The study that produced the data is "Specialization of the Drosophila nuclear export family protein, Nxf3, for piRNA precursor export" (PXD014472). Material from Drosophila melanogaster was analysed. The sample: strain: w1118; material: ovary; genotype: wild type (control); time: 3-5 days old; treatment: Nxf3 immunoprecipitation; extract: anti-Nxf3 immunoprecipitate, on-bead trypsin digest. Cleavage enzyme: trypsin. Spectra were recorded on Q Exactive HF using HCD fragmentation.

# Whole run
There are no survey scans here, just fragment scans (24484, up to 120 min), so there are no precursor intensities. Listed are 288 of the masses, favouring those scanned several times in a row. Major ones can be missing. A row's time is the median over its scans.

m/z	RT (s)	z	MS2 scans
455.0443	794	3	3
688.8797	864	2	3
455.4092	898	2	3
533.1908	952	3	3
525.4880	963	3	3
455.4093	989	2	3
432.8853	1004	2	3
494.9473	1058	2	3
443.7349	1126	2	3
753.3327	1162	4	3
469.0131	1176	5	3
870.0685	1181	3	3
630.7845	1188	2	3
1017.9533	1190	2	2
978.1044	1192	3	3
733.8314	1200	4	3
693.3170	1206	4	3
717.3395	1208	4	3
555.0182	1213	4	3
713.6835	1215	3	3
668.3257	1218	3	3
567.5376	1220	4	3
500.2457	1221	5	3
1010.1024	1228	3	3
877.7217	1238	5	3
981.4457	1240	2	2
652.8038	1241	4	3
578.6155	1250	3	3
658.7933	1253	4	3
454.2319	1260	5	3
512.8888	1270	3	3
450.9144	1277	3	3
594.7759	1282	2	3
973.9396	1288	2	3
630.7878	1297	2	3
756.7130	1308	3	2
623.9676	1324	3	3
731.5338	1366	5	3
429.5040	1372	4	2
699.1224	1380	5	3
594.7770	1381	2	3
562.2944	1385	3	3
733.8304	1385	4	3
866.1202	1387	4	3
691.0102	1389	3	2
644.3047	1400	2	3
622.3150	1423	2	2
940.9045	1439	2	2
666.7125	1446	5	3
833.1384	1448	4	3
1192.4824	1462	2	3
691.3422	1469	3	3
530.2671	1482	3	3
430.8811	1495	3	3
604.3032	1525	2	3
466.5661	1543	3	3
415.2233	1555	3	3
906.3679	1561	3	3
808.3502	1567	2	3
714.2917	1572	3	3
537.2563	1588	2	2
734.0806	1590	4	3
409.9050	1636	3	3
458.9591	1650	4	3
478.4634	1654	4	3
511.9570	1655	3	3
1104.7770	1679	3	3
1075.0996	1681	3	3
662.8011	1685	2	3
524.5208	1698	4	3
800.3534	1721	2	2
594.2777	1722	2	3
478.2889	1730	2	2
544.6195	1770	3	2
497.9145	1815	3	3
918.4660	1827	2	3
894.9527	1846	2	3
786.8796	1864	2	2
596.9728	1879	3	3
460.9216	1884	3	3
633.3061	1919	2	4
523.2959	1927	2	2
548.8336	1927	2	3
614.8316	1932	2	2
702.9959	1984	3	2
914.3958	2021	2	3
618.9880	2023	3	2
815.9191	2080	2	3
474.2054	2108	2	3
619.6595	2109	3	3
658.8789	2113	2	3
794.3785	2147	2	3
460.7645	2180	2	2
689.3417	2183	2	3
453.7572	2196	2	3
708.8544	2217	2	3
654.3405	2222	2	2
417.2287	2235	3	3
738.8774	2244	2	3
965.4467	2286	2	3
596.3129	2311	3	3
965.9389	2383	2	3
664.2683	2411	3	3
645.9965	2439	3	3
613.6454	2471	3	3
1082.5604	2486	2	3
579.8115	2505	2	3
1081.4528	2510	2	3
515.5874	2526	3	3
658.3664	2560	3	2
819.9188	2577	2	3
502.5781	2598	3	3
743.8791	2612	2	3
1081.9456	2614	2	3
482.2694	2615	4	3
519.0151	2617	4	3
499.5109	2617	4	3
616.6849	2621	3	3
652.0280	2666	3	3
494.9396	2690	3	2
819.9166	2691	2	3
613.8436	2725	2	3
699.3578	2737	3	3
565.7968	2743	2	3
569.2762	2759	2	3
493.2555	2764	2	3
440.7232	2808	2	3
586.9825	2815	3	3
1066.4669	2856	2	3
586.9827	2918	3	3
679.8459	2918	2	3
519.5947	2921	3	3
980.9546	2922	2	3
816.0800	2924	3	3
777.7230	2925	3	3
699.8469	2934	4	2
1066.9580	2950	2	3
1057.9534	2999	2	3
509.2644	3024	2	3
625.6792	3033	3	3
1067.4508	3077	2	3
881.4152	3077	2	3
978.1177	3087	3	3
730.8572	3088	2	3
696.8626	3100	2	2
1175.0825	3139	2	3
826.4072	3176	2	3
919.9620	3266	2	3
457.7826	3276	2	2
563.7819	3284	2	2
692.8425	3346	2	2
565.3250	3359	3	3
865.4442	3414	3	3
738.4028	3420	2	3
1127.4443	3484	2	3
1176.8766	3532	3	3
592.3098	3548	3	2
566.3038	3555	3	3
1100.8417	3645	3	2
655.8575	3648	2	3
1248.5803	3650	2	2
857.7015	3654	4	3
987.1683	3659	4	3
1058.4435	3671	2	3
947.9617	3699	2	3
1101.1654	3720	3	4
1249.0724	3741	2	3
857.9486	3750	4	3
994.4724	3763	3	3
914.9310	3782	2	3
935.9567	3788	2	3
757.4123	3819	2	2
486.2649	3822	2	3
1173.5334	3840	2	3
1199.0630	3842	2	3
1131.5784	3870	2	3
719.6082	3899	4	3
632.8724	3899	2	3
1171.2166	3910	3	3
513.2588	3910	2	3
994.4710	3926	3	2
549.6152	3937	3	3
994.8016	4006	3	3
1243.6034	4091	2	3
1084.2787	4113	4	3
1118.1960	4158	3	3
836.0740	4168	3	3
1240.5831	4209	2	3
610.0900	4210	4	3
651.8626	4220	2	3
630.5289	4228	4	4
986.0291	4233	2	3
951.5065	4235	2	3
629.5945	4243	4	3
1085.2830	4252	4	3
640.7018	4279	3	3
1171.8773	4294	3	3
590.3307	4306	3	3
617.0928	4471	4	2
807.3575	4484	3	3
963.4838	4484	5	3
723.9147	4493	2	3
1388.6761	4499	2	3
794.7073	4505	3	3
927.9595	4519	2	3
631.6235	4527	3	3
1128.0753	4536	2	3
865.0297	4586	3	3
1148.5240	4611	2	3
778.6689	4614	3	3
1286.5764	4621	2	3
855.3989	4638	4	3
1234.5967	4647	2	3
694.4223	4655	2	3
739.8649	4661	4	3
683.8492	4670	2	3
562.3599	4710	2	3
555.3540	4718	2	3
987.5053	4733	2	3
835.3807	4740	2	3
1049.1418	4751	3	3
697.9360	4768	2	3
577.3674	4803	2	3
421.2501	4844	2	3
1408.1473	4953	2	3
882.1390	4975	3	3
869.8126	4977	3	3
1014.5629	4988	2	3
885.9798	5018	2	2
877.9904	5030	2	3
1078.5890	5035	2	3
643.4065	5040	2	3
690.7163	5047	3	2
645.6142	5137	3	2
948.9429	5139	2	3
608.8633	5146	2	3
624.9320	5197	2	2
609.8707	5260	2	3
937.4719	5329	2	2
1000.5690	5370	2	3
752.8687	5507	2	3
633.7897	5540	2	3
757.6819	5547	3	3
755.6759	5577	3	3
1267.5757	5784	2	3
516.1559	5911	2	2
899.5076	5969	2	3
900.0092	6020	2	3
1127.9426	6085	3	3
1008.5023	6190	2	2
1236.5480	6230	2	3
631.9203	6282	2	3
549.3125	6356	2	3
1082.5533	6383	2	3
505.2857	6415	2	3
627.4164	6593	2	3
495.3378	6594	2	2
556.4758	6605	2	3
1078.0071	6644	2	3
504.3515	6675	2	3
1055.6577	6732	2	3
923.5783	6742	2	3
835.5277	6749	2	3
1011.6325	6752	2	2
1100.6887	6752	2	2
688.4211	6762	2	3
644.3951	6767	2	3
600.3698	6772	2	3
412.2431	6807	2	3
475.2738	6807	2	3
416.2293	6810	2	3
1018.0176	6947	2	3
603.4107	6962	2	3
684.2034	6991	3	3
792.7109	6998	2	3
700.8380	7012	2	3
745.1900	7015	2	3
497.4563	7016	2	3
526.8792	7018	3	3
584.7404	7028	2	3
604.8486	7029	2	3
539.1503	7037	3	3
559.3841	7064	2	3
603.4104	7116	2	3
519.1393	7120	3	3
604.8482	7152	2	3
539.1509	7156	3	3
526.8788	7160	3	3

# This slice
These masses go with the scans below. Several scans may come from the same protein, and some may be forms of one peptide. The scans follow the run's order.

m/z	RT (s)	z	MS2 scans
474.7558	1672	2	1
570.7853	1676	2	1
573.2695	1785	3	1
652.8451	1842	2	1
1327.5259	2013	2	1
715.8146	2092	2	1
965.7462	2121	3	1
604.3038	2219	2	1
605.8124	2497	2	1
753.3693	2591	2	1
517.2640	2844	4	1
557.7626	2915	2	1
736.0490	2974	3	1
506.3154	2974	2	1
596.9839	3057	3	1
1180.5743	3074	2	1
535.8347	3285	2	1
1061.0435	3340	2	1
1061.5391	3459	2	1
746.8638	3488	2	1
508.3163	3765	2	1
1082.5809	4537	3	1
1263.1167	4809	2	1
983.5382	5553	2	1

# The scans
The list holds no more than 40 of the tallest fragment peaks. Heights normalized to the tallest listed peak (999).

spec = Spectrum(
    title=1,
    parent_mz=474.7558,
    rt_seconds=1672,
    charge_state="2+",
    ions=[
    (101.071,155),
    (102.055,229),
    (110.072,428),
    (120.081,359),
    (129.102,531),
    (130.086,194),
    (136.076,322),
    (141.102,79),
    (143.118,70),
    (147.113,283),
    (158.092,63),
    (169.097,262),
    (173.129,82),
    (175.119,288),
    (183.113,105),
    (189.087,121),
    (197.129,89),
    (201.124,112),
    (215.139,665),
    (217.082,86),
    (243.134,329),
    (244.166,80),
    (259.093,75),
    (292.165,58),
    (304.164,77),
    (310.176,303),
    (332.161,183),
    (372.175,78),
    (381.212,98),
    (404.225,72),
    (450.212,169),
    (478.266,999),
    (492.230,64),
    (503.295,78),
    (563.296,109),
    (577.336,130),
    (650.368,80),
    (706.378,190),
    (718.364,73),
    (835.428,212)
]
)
Top candidate: LEEVPAYK
Confidence: confident, 99%
Annotated peaks:
147.113  y1
310.176  y2
381.212  y3
478.266  y4
577.336  y5
706.378  y6
835.428  y7
243.134  b2
372.175  b3
129.102  y1-H2O
130.086  y1-NH3
292.165  y2-H2O
215.139  a2
141.102  int. PA-CO
169.097  int. PA
197.129  int. VP
259.093  int. EE
332.161  int. PAY
102.055  Imm-E
136.076  Imm-Y

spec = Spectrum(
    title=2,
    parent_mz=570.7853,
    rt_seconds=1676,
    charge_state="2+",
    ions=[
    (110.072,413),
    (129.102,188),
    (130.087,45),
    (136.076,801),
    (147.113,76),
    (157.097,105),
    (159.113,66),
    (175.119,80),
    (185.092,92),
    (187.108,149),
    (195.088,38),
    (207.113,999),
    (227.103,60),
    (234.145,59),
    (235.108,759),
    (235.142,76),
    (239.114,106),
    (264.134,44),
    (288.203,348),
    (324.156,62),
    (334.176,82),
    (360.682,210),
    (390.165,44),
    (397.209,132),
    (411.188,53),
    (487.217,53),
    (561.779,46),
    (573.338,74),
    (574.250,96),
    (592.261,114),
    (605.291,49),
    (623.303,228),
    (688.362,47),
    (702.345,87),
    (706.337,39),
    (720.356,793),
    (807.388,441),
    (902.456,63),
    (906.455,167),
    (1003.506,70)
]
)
Top candidate: AYVSPPEYSK
Confidence: confident, 99%
Annotated peaks:
147.113  y1
234.145  y2
397.209  y3
623.303  y5
720.356  y6
360.682  y6 2+
807.388  y7
906.455  y8
235.108  b2
334.176  b3
129.102  y1-H2O
130.087  y1-NH3
605.291  y5-H2O
702.345  y6-H2O
207.113  a2
561.779  precursor-H2O 2+
157.097  int. SP-CO
159.113  int. VS-CO
185.092  int. SP
187.108  int. VS
227.103  int. PE
324.156  int. PPE
390.165  int. PEY
411.188  int. SPPE
487.217  int. PPEY
574.250  int. PPEYS
136.076  Imm-Y

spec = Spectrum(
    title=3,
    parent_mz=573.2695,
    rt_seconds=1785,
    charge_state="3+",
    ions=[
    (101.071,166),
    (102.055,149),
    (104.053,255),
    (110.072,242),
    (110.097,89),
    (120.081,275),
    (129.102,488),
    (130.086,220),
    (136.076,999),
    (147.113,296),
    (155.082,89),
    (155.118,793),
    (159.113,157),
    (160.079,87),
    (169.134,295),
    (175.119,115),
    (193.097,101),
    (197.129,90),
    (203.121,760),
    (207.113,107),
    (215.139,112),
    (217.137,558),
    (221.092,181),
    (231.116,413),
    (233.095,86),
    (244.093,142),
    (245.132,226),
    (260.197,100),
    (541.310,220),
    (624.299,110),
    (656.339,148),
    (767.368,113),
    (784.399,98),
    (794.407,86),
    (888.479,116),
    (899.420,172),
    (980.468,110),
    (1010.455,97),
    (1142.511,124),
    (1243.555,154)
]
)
Top candidate: VMIMTDQDQDGSHIK
Confidence: confident, 99%
Annotated peaks:
147.113  y1
260.197  y2
541.310  y5
656.339  y6
784.399  y7
899.420  y8
1142.511  y10
1243.555  y11
231.116  b2
129.102  y1-H2O
130.086  y1-NH3
767.368  y7-NH3
1010.455  y9-NH3
203.121  a2
101.071  Imm-Q
104.053  Imm-M
110.072  Imm-H

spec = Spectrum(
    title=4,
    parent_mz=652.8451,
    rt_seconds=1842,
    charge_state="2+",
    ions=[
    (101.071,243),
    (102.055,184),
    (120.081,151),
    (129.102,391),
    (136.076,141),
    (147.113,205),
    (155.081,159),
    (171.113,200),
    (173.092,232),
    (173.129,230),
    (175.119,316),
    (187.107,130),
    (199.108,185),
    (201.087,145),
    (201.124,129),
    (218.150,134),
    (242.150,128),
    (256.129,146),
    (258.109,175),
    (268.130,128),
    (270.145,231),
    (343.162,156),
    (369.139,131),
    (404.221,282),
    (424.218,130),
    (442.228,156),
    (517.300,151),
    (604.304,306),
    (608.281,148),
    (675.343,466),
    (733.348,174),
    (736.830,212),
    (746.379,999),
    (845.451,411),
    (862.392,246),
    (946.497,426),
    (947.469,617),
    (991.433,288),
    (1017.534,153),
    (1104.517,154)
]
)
Top candidate: VSTATVAAAESAAR
Confidence: confident, 99%
Annotated peaks:
175.119  y1
404.221  y4
604.304  y6
675.343  y7
746.379  y8
845.451  y9
946.497  y10
1017.534  y11
187.107  b2
270.145  b3-H2O
442.228  b5-H2O
155.081  int. TA-H2O
171.113  int. VA
173.092  int. TA
173.129  int. TV-CO
201.087  int. AE
201.124  int. TV
242.150  int. VAA
343.162  int. AAAE
102.055  Imm-E

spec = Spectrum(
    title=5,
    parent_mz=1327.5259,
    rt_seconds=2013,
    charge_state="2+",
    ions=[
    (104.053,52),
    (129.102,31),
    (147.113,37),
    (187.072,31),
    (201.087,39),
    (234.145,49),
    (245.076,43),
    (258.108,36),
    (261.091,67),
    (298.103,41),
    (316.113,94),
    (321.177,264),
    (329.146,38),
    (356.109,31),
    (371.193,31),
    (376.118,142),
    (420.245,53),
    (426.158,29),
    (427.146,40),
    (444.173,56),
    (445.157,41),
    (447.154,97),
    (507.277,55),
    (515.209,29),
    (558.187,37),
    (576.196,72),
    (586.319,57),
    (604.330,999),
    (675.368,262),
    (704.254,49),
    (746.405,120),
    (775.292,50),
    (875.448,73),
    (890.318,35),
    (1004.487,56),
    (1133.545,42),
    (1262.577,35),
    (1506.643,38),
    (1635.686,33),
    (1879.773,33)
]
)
Top candidate: MEDAEQADEEDEEEEEAAPSVSSK
Confidence: confident, 99%
Annotated peaks:
147.113  y1
234.145  y2
321.177  y3
420.245  y4
507.277  y5
604.330  y6
675.368  y7
746.405  y8
875.448  y9
1004.487  y10
1262.577  y12
1506.643  y14
1635.686  y15
261.091  b2
376.118  b3
447.154  b4
576.196  b5
704.254  b6
775.292  b7
890.318  b8
129.102  y1-H2O
586.319  y6-H2O
558.187  b5-H2O
187.072  int. DA
201.087  int. AE
245.076  int. ED
258.108  int. EQ
298.103  int. EDA-H2O
316.113  int. EDA
329.146  int. AEQ
371.193  int. PSVS
444.173  int. DAEQ
445.157  int. EDAE
104.053  Imm-M

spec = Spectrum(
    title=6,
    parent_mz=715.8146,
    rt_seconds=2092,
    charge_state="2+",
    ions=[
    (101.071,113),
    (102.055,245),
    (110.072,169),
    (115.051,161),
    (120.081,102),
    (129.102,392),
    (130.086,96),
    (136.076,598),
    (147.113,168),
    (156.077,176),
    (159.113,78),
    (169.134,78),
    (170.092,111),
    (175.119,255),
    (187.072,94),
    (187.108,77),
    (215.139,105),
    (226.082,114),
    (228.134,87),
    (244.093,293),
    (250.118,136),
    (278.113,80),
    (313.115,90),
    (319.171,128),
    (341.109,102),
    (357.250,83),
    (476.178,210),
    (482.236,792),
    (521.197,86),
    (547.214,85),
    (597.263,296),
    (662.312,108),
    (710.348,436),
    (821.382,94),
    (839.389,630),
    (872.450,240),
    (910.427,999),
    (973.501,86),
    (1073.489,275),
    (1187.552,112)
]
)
Top candidate: GGENYAELDYGSR
Confidence: confident, 99%
Annotated peaks:
175.119  y1
319.171  y3
482.236  y4
597.263  y5
710.348  y6
839.389  y7
910.427  y8
1073.489  y9
115.051  b2
244.093  b3
521.197  b5
821.382  y7-H2O
226.082  b3-H2O
341.109  b4-NH3
187.072  int. GE
250.118  int. NY-CO
278.113  int. NY
102.055  Imm-E
136.076  Imm-Y

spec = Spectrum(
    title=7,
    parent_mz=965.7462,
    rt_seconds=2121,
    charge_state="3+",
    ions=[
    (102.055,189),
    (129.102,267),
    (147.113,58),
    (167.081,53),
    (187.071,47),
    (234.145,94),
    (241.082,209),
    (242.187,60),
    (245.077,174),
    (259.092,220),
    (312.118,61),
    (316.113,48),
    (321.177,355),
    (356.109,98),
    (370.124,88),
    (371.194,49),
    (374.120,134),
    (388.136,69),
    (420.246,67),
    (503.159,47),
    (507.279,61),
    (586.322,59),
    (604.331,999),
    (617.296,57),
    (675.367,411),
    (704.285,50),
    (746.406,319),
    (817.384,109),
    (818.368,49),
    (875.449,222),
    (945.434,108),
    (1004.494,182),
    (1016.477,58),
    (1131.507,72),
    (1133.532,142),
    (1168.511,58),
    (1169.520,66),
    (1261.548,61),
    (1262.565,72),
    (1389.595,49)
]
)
Relative to scan 5, the neutral mass is about 241.18 Da heavier. The peaks in common include scan 5's y4, y5, y6, y7, y8, y9, y10 and y12. Shifted by that mass: that scan's b3 to 617.296 (b5 here), b5 to 817.384 (b7 here), b6 to 945.434 (b8 here), b7 to 1016.477 (b9 here), b8 to 1131.507 (b10 here).
Top candidate: IKMEDAEQADEEDEEEEEAAPSVSSK
Confidence: confident, 99%
Annotated peaks:
147.113  y1
234.145  y2
321.177  y3
420.246  y4
507.279  y5
604.331  y6
675.367  y7
746.406  y8
875.449  y9
1004.494  y10
1133.532  y11
1262.565  y12
242.187  b2
617.296  b5
817.384  b7
945.434  b8
1016.477  b9
1131.507  b10
1389.595  b12
129.102  y1-H2O
586.322  y6-H2O
187.071  int. DA
241.082  int. EE-H2O
245.077  int. ED
259.092  int. EE
316.113  int. EDA
356.109  int. DEE-H2O
370.124  int. EEE-H2O
371.194  int. PSVS
374.120  int. DEE
388.136  int. EEE
503.159  int. EEDE
102.055  Imm-E

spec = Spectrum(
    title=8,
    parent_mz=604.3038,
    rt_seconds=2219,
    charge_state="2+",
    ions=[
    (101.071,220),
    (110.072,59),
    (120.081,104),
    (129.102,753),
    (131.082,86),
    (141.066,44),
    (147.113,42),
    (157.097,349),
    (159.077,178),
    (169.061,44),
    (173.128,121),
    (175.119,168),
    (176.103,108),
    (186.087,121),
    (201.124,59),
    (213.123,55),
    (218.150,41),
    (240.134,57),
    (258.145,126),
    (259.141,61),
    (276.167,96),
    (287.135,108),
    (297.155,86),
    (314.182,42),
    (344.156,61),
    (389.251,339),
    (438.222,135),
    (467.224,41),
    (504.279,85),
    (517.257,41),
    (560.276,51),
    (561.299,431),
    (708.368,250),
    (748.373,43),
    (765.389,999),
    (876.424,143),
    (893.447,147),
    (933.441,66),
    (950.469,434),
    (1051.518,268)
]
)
Top candidate: not identified

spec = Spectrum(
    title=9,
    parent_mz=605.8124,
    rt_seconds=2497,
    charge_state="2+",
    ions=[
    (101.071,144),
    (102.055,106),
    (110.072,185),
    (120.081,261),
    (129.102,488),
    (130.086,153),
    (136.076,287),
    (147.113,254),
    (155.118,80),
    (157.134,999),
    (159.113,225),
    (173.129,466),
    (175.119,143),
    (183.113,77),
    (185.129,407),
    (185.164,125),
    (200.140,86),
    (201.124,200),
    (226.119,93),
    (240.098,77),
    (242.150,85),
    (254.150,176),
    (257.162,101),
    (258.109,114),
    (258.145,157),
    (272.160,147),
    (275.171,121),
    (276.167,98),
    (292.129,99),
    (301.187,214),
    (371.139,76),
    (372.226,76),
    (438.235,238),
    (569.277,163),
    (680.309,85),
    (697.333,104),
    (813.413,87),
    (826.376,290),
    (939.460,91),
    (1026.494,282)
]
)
Top candidate: ALSIEQMYQK
Confidence: confident, 99%
Annotated peaks:
147.113  y1
275.171  y2
438.235  y3
569.277  y4
697.333  y5
826.376  y6
939.460  y7
1026.494  y8
185.129  b2
272.160  b3
129.102  y1-H2O
130.086  y1-NH3
257.162  y2-H2O
258.145  y2-NH3
680.309  y5-NH3
254.150  b3-H2O
157.134  a2
173.129  int. LS-CO
183.113  int. LS-H2O
201.124  int. LS
240.098  int. EQ-H2O
258.109  int. EQ
292.129  int. YQ
101.071  Imm-Q
102.055  Imm-E
136.076  Imm-Y

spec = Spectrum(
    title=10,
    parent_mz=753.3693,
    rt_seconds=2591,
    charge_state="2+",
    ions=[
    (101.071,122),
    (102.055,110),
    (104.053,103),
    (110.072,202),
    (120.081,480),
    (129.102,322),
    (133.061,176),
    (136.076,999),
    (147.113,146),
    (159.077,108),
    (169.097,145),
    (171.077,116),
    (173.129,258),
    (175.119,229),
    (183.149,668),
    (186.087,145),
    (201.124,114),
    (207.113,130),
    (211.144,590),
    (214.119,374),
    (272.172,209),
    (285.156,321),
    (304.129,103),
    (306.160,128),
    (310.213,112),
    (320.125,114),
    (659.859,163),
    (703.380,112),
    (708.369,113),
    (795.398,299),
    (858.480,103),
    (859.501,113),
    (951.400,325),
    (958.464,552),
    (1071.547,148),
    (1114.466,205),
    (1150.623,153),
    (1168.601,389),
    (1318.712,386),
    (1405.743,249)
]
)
Top candidate: SSYPIYSSYSVPR
Confidence: confident, 99%
Annotated peaks:
175.119  y1
272.172  y2
708.369  y6
795.398  y7
958.464  y8
1071.547  y9
1168.601  y10
320.125  b3-H2O
136.076  Imm-Y

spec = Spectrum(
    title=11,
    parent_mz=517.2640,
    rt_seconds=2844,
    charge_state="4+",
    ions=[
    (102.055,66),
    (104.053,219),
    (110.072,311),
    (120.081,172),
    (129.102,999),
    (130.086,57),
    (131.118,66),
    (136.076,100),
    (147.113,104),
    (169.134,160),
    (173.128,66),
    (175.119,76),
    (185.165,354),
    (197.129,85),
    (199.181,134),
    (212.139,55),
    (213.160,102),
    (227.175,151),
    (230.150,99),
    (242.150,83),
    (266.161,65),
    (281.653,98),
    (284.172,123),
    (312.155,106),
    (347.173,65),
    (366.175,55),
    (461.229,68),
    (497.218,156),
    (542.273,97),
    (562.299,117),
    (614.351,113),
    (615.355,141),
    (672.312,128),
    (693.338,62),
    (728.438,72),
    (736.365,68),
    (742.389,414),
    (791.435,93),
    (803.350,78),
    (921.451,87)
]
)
Top candidate: TKPVDLHMVELMEMQHK
Confidence: fairly confident, 90%
Annotated peaks:
147.113  y1
284.172  y2
672.312  y5
803.350  y6
230.150  b2
791.435  b7
129.102  y1-H2O
130.086  y1-NH3
266.161  y2-H2O
212.139  b2-H2O
312.155  int. PVD
366.175  int. DLH
497.218  int. DLHM
562.299  int. PVDLH
693.338  int. PVDLHM
102.055  Imm-E
104.053  Imm-M
110.072  Imm-H

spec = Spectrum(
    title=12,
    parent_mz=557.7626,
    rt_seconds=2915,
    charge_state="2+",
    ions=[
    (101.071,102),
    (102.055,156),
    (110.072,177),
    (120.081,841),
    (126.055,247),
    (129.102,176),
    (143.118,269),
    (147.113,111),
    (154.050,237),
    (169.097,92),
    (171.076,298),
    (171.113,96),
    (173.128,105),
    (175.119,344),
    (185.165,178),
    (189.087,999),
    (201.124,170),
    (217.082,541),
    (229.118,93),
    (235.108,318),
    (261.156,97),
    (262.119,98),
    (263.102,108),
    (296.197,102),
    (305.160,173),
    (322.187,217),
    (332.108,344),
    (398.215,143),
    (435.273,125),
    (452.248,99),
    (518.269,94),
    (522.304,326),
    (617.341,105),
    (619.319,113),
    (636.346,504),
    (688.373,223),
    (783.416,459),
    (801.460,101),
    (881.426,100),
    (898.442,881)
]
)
Top candidate: ESDFSFNIR
Confidence: fairly confident, 90%
Annotated peaks:
175.119  y1
636.346  y5
783.416  y6
898.442  y7
217.082  b2
332.108  b3
619.319  y5-NH3
102.055  a1
189.087  a2
235.108  int. FS
262.119  int. FN
263.102  int. DF
120.081  Imm-F

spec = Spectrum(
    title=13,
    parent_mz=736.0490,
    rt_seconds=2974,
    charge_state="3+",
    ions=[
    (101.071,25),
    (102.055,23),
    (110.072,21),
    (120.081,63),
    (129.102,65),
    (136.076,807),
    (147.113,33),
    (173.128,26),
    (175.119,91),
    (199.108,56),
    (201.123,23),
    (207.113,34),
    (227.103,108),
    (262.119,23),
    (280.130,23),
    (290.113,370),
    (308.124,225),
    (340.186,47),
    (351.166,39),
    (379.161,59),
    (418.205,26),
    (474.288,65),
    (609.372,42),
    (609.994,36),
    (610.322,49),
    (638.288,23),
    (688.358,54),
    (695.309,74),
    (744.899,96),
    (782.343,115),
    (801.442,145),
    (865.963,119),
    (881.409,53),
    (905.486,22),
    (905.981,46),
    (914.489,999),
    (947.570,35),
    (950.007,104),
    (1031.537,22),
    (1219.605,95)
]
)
Top candidate: GSYAPEILRPIQVSGGYGGER
Confidence: confident, 99%
Annotated peaks:
175.119  y1
418.205  y4
638.288  y6
695.309  y7
782.343  y8
881.409  y9
1219.605  y12
688.358  y13 2+
744.899  y14 2+
801.442  y15 2+
865.963  y16 2+
914.489  y17 2+
950.007  y18 2+
1031.537  y19 2+
308.124  b3
379.161  b4
905.486  y17-H2O 2+
905.981  y17-NH3 2+
290.113  b3-H2O
280.130  a3
351.166  a4
199.108  int. PE-CO
227.103  int. PE
340.186  int. PEI
609.372  int. PEILR
101.071  Imm-Q
102.055  Imm-E
136.076  Imm-Y

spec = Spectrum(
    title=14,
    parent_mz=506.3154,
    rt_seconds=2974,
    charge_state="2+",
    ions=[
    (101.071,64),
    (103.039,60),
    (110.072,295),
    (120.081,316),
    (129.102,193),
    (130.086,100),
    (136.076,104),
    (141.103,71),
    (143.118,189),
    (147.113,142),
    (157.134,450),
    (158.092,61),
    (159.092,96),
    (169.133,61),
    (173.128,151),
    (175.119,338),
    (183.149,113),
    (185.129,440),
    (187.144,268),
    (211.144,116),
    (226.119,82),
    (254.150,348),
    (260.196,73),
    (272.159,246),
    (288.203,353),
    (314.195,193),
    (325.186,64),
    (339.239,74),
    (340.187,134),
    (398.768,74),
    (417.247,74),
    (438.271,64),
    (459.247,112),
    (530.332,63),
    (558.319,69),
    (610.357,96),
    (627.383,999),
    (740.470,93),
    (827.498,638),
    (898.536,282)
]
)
Top candidate: IASLPLEIR
Confidence: confident, 99%
Annotated peaks:
175.119  y1
288.203  y2
417.247  y3
530.332  y4
627.383  y5
314.195  y5 2+
740.470  y6
827.498  y7
898.536  y8
185.129  b2
272.159  b3
158.092  y1-NH3
610.357  y5-NH3
254.150  b3-H2O
157.134  a2
183.149  int. LP-CO
211.144  int. LP
340.187  int. PLE

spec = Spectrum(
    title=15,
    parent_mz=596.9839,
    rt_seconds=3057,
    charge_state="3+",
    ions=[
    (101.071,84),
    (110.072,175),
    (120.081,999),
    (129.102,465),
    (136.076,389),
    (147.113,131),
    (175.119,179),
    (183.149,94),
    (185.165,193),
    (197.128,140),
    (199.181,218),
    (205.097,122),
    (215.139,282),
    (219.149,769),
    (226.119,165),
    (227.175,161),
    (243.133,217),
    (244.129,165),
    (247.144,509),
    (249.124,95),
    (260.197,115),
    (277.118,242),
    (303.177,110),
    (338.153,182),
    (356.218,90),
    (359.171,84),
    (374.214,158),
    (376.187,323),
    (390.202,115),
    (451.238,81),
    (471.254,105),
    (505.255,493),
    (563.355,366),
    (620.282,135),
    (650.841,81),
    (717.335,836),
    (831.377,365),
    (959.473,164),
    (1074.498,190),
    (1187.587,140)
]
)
Top candidate: VFEIILDKNPDMAAGR
Confidence: confident, 99%
Annotated peaks:
175.119  y1
303.177  y3
374.214  y4
505.255  y5
620.282  y6
717.335  y7
359.171  y7 2+
831.377  y8
959.473  y9
1074.498  y10
1187.587  y11
650.841  y12 2+
247.144  b2
376.187  b3
219.149  a2
199.181  int. II-CO
215.139  int. EI-CO
227.175  int. II
243.133  int. EI
244.129  int. DK
249.124  int. FE-CO
277.118  int. FE
356.218  int. EII
390.202  int. FEI
471.254  int. LDKN
120.081  Imm-F

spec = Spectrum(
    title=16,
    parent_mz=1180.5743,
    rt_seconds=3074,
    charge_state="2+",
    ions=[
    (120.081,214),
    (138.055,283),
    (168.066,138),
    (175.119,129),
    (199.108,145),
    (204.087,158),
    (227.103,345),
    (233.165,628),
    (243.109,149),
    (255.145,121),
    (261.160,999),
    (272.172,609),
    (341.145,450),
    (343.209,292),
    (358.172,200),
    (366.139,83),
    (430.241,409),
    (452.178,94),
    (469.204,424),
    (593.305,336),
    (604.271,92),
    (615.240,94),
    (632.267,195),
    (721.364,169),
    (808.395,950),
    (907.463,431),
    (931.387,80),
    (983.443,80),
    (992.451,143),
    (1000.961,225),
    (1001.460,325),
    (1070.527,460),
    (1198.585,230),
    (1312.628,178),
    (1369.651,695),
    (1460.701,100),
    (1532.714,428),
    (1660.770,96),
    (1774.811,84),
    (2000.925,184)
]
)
Top candidate: LFVPENQYGNQYVSQYSAPR
Confidence: confident, 99%
Annotated peaks:
175.119  y1
272.172  y2
343.209  y3
430.241  y4
593.305  y5
721.364  y6
808.395  y7
907.463  y8
1070.527  y9
1198.585  y10
1312.628  y11
1369.651  y12
1532.714  y13
1660.770  y14
1774.811  y15
2000.925  y17
1000.961  y17 2+
261.160  b2
255.145  y2-NH3
992.451  y17-NH3 2+
233.165  a2
199.108  int. PE-CO
227.103  int. PE
243.109  int. NQ
341.145  int. PEN
469.204  int. PENQ
632.267  int. PENQY
120.081  Imm-F
1001.460  y17 2+ isotope

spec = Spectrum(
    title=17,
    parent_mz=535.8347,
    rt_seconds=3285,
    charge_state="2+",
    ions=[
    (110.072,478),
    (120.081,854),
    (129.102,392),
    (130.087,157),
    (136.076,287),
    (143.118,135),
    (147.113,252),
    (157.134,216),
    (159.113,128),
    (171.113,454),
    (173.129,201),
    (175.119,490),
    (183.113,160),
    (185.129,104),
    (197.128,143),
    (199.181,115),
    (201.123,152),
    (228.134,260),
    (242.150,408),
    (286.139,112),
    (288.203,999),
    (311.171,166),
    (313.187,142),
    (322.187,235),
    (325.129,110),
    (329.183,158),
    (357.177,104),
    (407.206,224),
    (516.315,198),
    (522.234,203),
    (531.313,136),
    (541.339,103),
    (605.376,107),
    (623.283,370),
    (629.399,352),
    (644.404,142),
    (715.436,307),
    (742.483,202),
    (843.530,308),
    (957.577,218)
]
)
Top candidate: INTLLIDIR
Confidence: confident, 99%
Annotated peaks:
175.119  y1
288.203  y2
516.315  y4
629.399  y5
742.483  y6
843.530  y7
957.577  y8
228.134  b2
329.183  b3
311.171  b3-H2O

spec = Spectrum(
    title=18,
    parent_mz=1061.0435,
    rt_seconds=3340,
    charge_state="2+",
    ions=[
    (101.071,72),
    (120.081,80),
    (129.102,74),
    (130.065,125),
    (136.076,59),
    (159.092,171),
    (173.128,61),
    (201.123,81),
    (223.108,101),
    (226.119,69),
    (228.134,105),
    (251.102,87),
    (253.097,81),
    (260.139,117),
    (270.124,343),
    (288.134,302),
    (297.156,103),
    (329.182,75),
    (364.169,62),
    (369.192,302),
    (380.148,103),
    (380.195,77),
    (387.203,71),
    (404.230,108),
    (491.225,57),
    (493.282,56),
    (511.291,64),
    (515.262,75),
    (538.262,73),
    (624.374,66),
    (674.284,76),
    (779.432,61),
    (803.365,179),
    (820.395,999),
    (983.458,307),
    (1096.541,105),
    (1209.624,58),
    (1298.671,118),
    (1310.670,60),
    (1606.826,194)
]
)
Top candidate: WTVQPAGATLLYPGQNNYK
Confidence: confident, 99%
Annotated peaks:
538.262  y4
820.395  y7
983.458  y8
1096.541  y9
1209.624  y10
1310.670  y11
1606.826  y15
288.134  b2
387.203  b3
515.262  b4
129.102  y1-H2O
803.365  y7-NH3
270.124  b2-H2O
369.192  b3-H2O
260.139  a2
173.128  int. TV-CO
201.123  int. TV
226.119  int. QP
228.134  int. VQ
297.156  int. QPA
329.182  int. TVQ
511.291  int. PAGATL
674.284  int. PGQNNY
101.071  Imm-Q
136.076  Imm-Y
159.092  Imm-W

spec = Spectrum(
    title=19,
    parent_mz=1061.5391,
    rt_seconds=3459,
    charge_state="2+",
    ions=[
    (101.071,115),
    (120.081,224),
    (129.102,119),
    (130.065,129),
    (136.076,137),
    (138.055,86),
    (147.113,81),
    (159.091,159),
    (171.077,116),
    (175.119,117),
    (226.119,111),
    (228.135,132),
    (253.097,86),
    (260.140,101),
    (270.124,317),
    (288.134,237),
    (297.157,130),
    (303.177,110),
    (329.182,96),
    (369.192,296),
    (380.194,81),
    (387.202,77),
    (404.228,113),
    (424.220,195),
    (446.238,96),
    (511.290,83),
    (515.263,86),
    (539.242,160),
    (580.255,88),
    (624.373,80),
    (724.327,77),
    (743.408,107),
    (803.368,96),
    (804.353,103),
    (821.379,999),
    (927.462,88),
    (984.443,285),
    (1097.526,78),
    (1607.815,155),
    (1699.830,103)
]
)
Against scan 18, this peptide measures about 0.99 Da heavier. Recurring here: scan 18's b2, b3 and b4. Moved by the same mass: that scan's y4 to 539.242, y7 to 821.379, y8 to 984.443, y9 to 1097.526, y15 to 1607.815.
Top candidate: WTVQPAGATLLYPGQN[Deamidated]NYK
Confidence: fairly confident, 90%
Alternatives: WTVQPAGATLLYPGQ[Deamidated]NNYK, doubtful, 5%
These differ only in where the modification sits.
Annotated peaks, taking the likeliest candidate:
147.113  y1
424.220  y3
539.242  y4
724.327  y6
821.379  y7
984.443  y8
1097.526  y9
1607.815  y15
288.134  b2
387.202  b3
515.263  b4
129.102  y1-H2O
804.353  y7-NH3
270.124  b2-H2O
369.192  b3-H2O
260.140  a2
226.119  int. QP
228.135  int. VQ
297.157  int. QPA
329.182  int. TVQ
511.290  int. PAGATL
101.071  Imm-Q
136.076  Imm-Y
159.091  Imm-W

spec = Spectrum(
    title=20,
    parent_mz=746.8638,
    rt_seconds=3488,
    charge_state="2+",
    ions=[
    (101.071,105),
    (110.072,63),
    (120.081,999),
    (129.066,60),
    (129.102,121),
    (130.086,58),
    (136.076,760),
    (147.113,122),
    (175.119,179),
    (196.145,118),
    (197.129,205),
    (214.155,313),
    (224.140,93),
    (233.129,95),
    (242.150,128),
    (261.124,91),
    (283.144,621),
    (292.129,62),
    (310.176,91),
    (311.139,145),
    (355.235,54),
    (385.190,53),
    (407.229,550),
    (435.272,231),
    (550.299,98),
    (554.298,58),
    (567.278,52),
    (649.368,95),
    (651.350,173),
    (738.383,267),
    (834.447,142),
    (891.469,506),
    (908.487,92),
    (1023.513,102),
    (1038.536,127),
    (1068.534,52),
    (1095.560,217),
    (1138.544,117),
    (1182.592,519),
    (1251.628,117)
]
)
Top candidate: FYSGFGGQVDFIR
Confidence: confident, 99%
Annotated peaks:
175.119  y1
435.272  y3
550.299  y4
649.368  y5
834.447  y7
891.469  y8
1038.536  y9
1095.560  y10
1182.592  y11
311.139  b2
283.144  a2
292.129  int. SGF
101.071  Imm-Q
120.081  Imm-F
136.076  Imm-Y
Looks chimeric with: QLLDDGISPFPYK (2+, m/z 746.90): y1 147.113, b2 242.150, y2 310.176, b3 355.235, y3 407.229, y4 554.298, y5 651.350, y6 738.383, y8 908.487, y9 1023.513, y10 1138.544, y11 1251.628

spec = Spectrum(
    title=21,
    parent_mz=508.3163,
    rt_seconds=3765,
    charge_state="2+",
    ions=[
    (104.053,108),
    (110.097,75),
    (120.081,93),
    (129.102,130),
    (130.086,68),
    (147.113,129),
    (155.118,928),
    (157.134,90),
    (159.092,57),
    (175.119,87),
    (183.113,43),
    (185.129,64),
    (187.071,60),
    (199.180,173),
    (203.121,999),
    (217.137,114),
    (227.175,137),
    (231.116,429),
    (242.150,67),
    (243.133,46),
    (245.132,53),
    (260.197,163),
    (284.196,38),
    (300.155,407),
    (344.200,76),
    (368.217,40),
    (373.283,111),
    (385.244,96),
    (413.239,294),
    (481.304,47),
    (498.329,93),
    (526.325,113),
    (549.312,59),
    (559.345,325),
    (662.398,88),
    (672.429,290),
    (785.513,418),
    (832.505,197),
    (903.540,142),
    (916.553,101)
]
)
Top candidate: VMLIGELLK
Confidence: confident, 99%
Annotated peaks:
147.113  y1
260.197  y2
373.283  y3
559.345  y5
672.429  y6
785.513  y7
916.553  y8
231.116  b2
344.200  b3
129.102  y1-H2O
130.086  y1-NH3
203.121  a2
187.071  int. GE
199.180  int. LI-CO
217.137  int. ML-CO
227.175  int. LI
243.133  int. EL
245.132  int. ML
284.196  int. LIG
300.155  int. IGE
413.239  int. LIGE
104.053  Imm-M

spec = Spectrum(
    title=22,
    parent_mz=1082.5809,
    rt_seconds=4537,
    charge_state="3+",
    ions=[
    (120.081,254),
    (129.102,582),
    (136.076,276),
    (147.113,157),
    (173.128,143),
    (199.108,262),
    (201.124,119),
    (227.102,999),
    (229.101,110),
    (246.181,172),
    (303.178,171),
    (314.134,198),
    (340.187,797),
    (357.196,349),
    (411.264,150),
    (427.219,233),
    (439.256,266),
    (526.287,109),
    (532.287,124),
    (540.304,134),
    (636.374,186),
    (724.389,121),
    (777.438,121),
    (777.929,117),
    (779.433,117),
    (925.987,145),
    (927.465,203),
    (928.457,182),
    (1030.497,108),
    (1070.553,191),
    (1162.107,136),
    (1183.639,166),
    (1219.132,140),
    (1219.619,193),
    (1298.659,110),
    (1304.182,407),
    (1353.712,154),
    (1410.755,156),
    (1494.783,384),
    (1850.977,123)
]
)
Top candidate: LSPELVGLDLATGEPMKPVDLGVYDNYIVK
Confidence: fairly confident, 90%
Annotated peaks:
147.113  y1
246.181  y2
636.374  y5
1070.553  y9
1183.639  y10
1298.659  y11
1494.783  y13
1850.977  y16
925.987  y16 2+
1219.132  y22 2+
1304.182  y24 2+
1353.712  y25 2+
201.124  b2
427.219  b4
540.304  b5
129.102  y1-H2O
173.128  a2
314.134  int. SPE
340.187  int. PEL
357.196  int. PMK
439.256  int. PELV
136.076  Imm-Y

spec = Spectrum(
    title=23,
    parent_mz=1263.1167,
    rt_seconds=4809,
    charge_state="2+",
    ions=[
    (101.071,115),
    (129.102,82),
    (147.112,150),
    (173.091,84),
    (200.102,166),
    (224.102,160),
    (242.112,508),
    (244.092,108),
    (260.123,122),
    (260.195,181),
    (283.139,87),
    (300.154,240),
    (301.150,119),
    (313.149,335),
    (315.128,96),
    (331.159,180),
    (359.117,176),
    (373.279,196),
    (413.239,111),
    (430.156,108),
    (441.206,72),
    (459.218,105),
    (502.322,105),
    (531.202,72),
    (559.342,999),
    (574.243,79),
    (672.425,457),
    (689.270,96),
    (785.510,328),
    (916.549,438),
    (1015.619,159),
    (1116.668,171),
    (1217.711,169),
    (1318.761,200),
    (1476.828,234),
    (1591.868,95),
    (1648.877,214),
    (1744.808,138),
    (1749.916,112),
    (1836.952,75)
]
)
Compared with scan 21, this peptide measures about 1509.60 Da heavier. Shared peaks include scan 21's y1, y2, y3, y5, y6, y7 and y8.
Top candidate: ASTAQDDSTGDGTTTTVMLIGELLK
Confidence: confident, 99%
Annotated peaks:
147.112  y1
260.195  y2
373.279  y3
502.322  y4
559.342  y5
672.425  y6
785.510  y7
916.549  y8
1015.619  y9
1116.668  y10
1217.711  y11
1318.761  y12
1476.828  y14
1648.877  y16
1749.916  y17
1836.952  y18
260.123  b3
331.159  b4
459.218  b5
574.243  b6
689.270  b7
129.102  y1-H2O
242.112  b3-H2O
313.149  b4-H2O
441.206  b5-H2O
173.091  int. TA
200.102  int. AQ
244.092  int. QD
283.139  int. TAQ-H2O
300.154  int. IGE
301.150  int. TAQ
315.128  int. AQD
359.117  int. QDD
413.239  int. LIGE
430.156  int. AQDD
101.071  Imm-Q

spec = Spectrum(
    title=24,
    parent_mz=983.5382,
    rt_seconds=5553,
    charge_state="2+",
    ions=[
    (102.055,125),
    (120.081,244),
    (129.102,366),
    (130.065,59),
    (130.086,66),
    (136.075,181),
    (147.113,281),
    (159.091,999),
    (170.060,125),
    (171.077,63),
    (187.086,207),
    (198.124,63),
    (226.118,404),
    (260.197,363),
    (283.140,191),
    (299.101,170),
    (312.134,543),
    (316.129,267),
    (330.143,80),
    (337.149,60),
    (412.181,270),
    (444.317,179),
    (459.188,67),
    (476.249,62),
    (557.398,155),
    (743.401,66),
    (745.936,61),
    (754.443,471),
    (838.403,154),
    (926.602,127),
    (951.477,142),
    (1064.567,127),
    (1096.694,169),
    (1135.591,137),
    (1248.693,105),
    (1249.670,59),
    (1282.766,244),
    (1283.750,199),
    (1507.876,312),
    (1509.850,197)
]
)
Top candidate: [Acetyl]-TWEPQGEGLQQIIAILK
Confidence: confident, 99%
Annotated peaks:
147.113  y1
260.197  y2
444.317  y4
557.398  y5
926.602  y8
1096.694  y10
1282.766  y12
1507.876  y14
754.443  y14 2+
330.143  b2
459.188  b3
129.102  y1-H2O
130.086  y1-NH3
745.936  y14-NH3 2+
312.134  b2-H2O
198.124  int. PQ-CO
226.118  int. PQ
283.140  int. PQG
316.129  int. WE
412.181  int. EPQG
102.055  Imm-E
159.091  Imm-W

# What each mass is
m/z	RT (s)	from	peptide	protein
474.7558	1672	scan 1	LEEVPAYK	Rpn5
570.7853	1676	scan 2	AYVSPPEYSK	Cp19
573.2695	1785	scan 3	VMIMTDQDQDGSHIK	Top2
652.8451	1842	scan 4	VSTATVAAAESAAR	Srrm234
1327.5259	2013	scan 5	MEDAEQADEEDEEEEEAAPSVSSK	Top2
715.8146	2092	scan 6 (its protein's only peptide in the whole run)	GGENYAELDYGSR	su(Hw) (rests on one peptide)
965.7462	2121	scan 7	IKMEDAEQADEEDEEEEEAAPSVSSK	Top2
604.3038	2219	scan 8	not assigned	-
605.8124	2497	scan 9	ALSIEQMYQK	Top2
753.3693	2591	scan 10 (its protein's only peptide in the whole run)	SSYPIYSSYSVPR	CG45076 (rests on one peptide)
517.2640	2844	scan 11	TKPVDLHMVELMEMQHK	CCT6
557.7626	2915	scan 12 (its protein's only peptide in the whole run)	ESDFSFNIR	axo (rests on one peptide)
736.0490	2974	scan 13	GSYAPEILRPIQVSGGYGGER	Cp19
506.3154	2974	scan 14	IASLPLEIR	Lrch
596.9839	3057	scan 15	VFEIILDKNPDMAAGR	eIF2beta
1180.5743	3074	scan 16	LFVPENQYGNQYVSQYSAPR	Cp19
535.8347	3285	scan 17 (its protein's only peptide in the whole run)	INTLLIDIR	Ufl1 (rests on one peptide)
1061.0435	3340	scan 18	WTVQPAGATLLYPGQNNYK	Cp19
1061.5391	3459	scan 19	WTVQPAGATLLYPGQN[Deamidated]NYK (site uncertain)	Cp19
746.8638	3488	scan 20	FYSGFGGQVDFIR	GM14349p (Q9VAC1)
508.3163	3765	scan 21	VMLIGELLK	CCT6
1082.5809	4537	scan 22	LSPELVGLDLATGEPMKPVDLGVYDNYIVK	CCT6
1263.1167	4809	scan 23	ASTAQDDSTGDGTTTTVMLIGELLK	CCT6
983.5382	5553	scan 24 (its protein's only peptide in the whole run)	[Acetyl]-TWEPQGEGLQQIIAILK	Tnpo (rests on one peptide)

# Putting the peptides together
- Scans 2, 13, 16, 18 and 19: 4 peptides of Chorion protein S19 (Cp19, P07186). These scans cover residues 71-91, 108-136 and 150-169 of its 173 residues.
- Scans 3, 5, 7 and 9: 4 peptides of DNA topoisomerase 2 (Top2, P15348). These scans cover residues 7-16, 516-530 and 1076-1101 of its 1447 residues.
- Scans 11, 21, 22 and 23: 4 peptides of Chaperonin containing TCP1 subunit 6 (CCT6, Q9VXQ5). These scans cover residues 80-104, 185-201 and 474-503 of its 533 residues.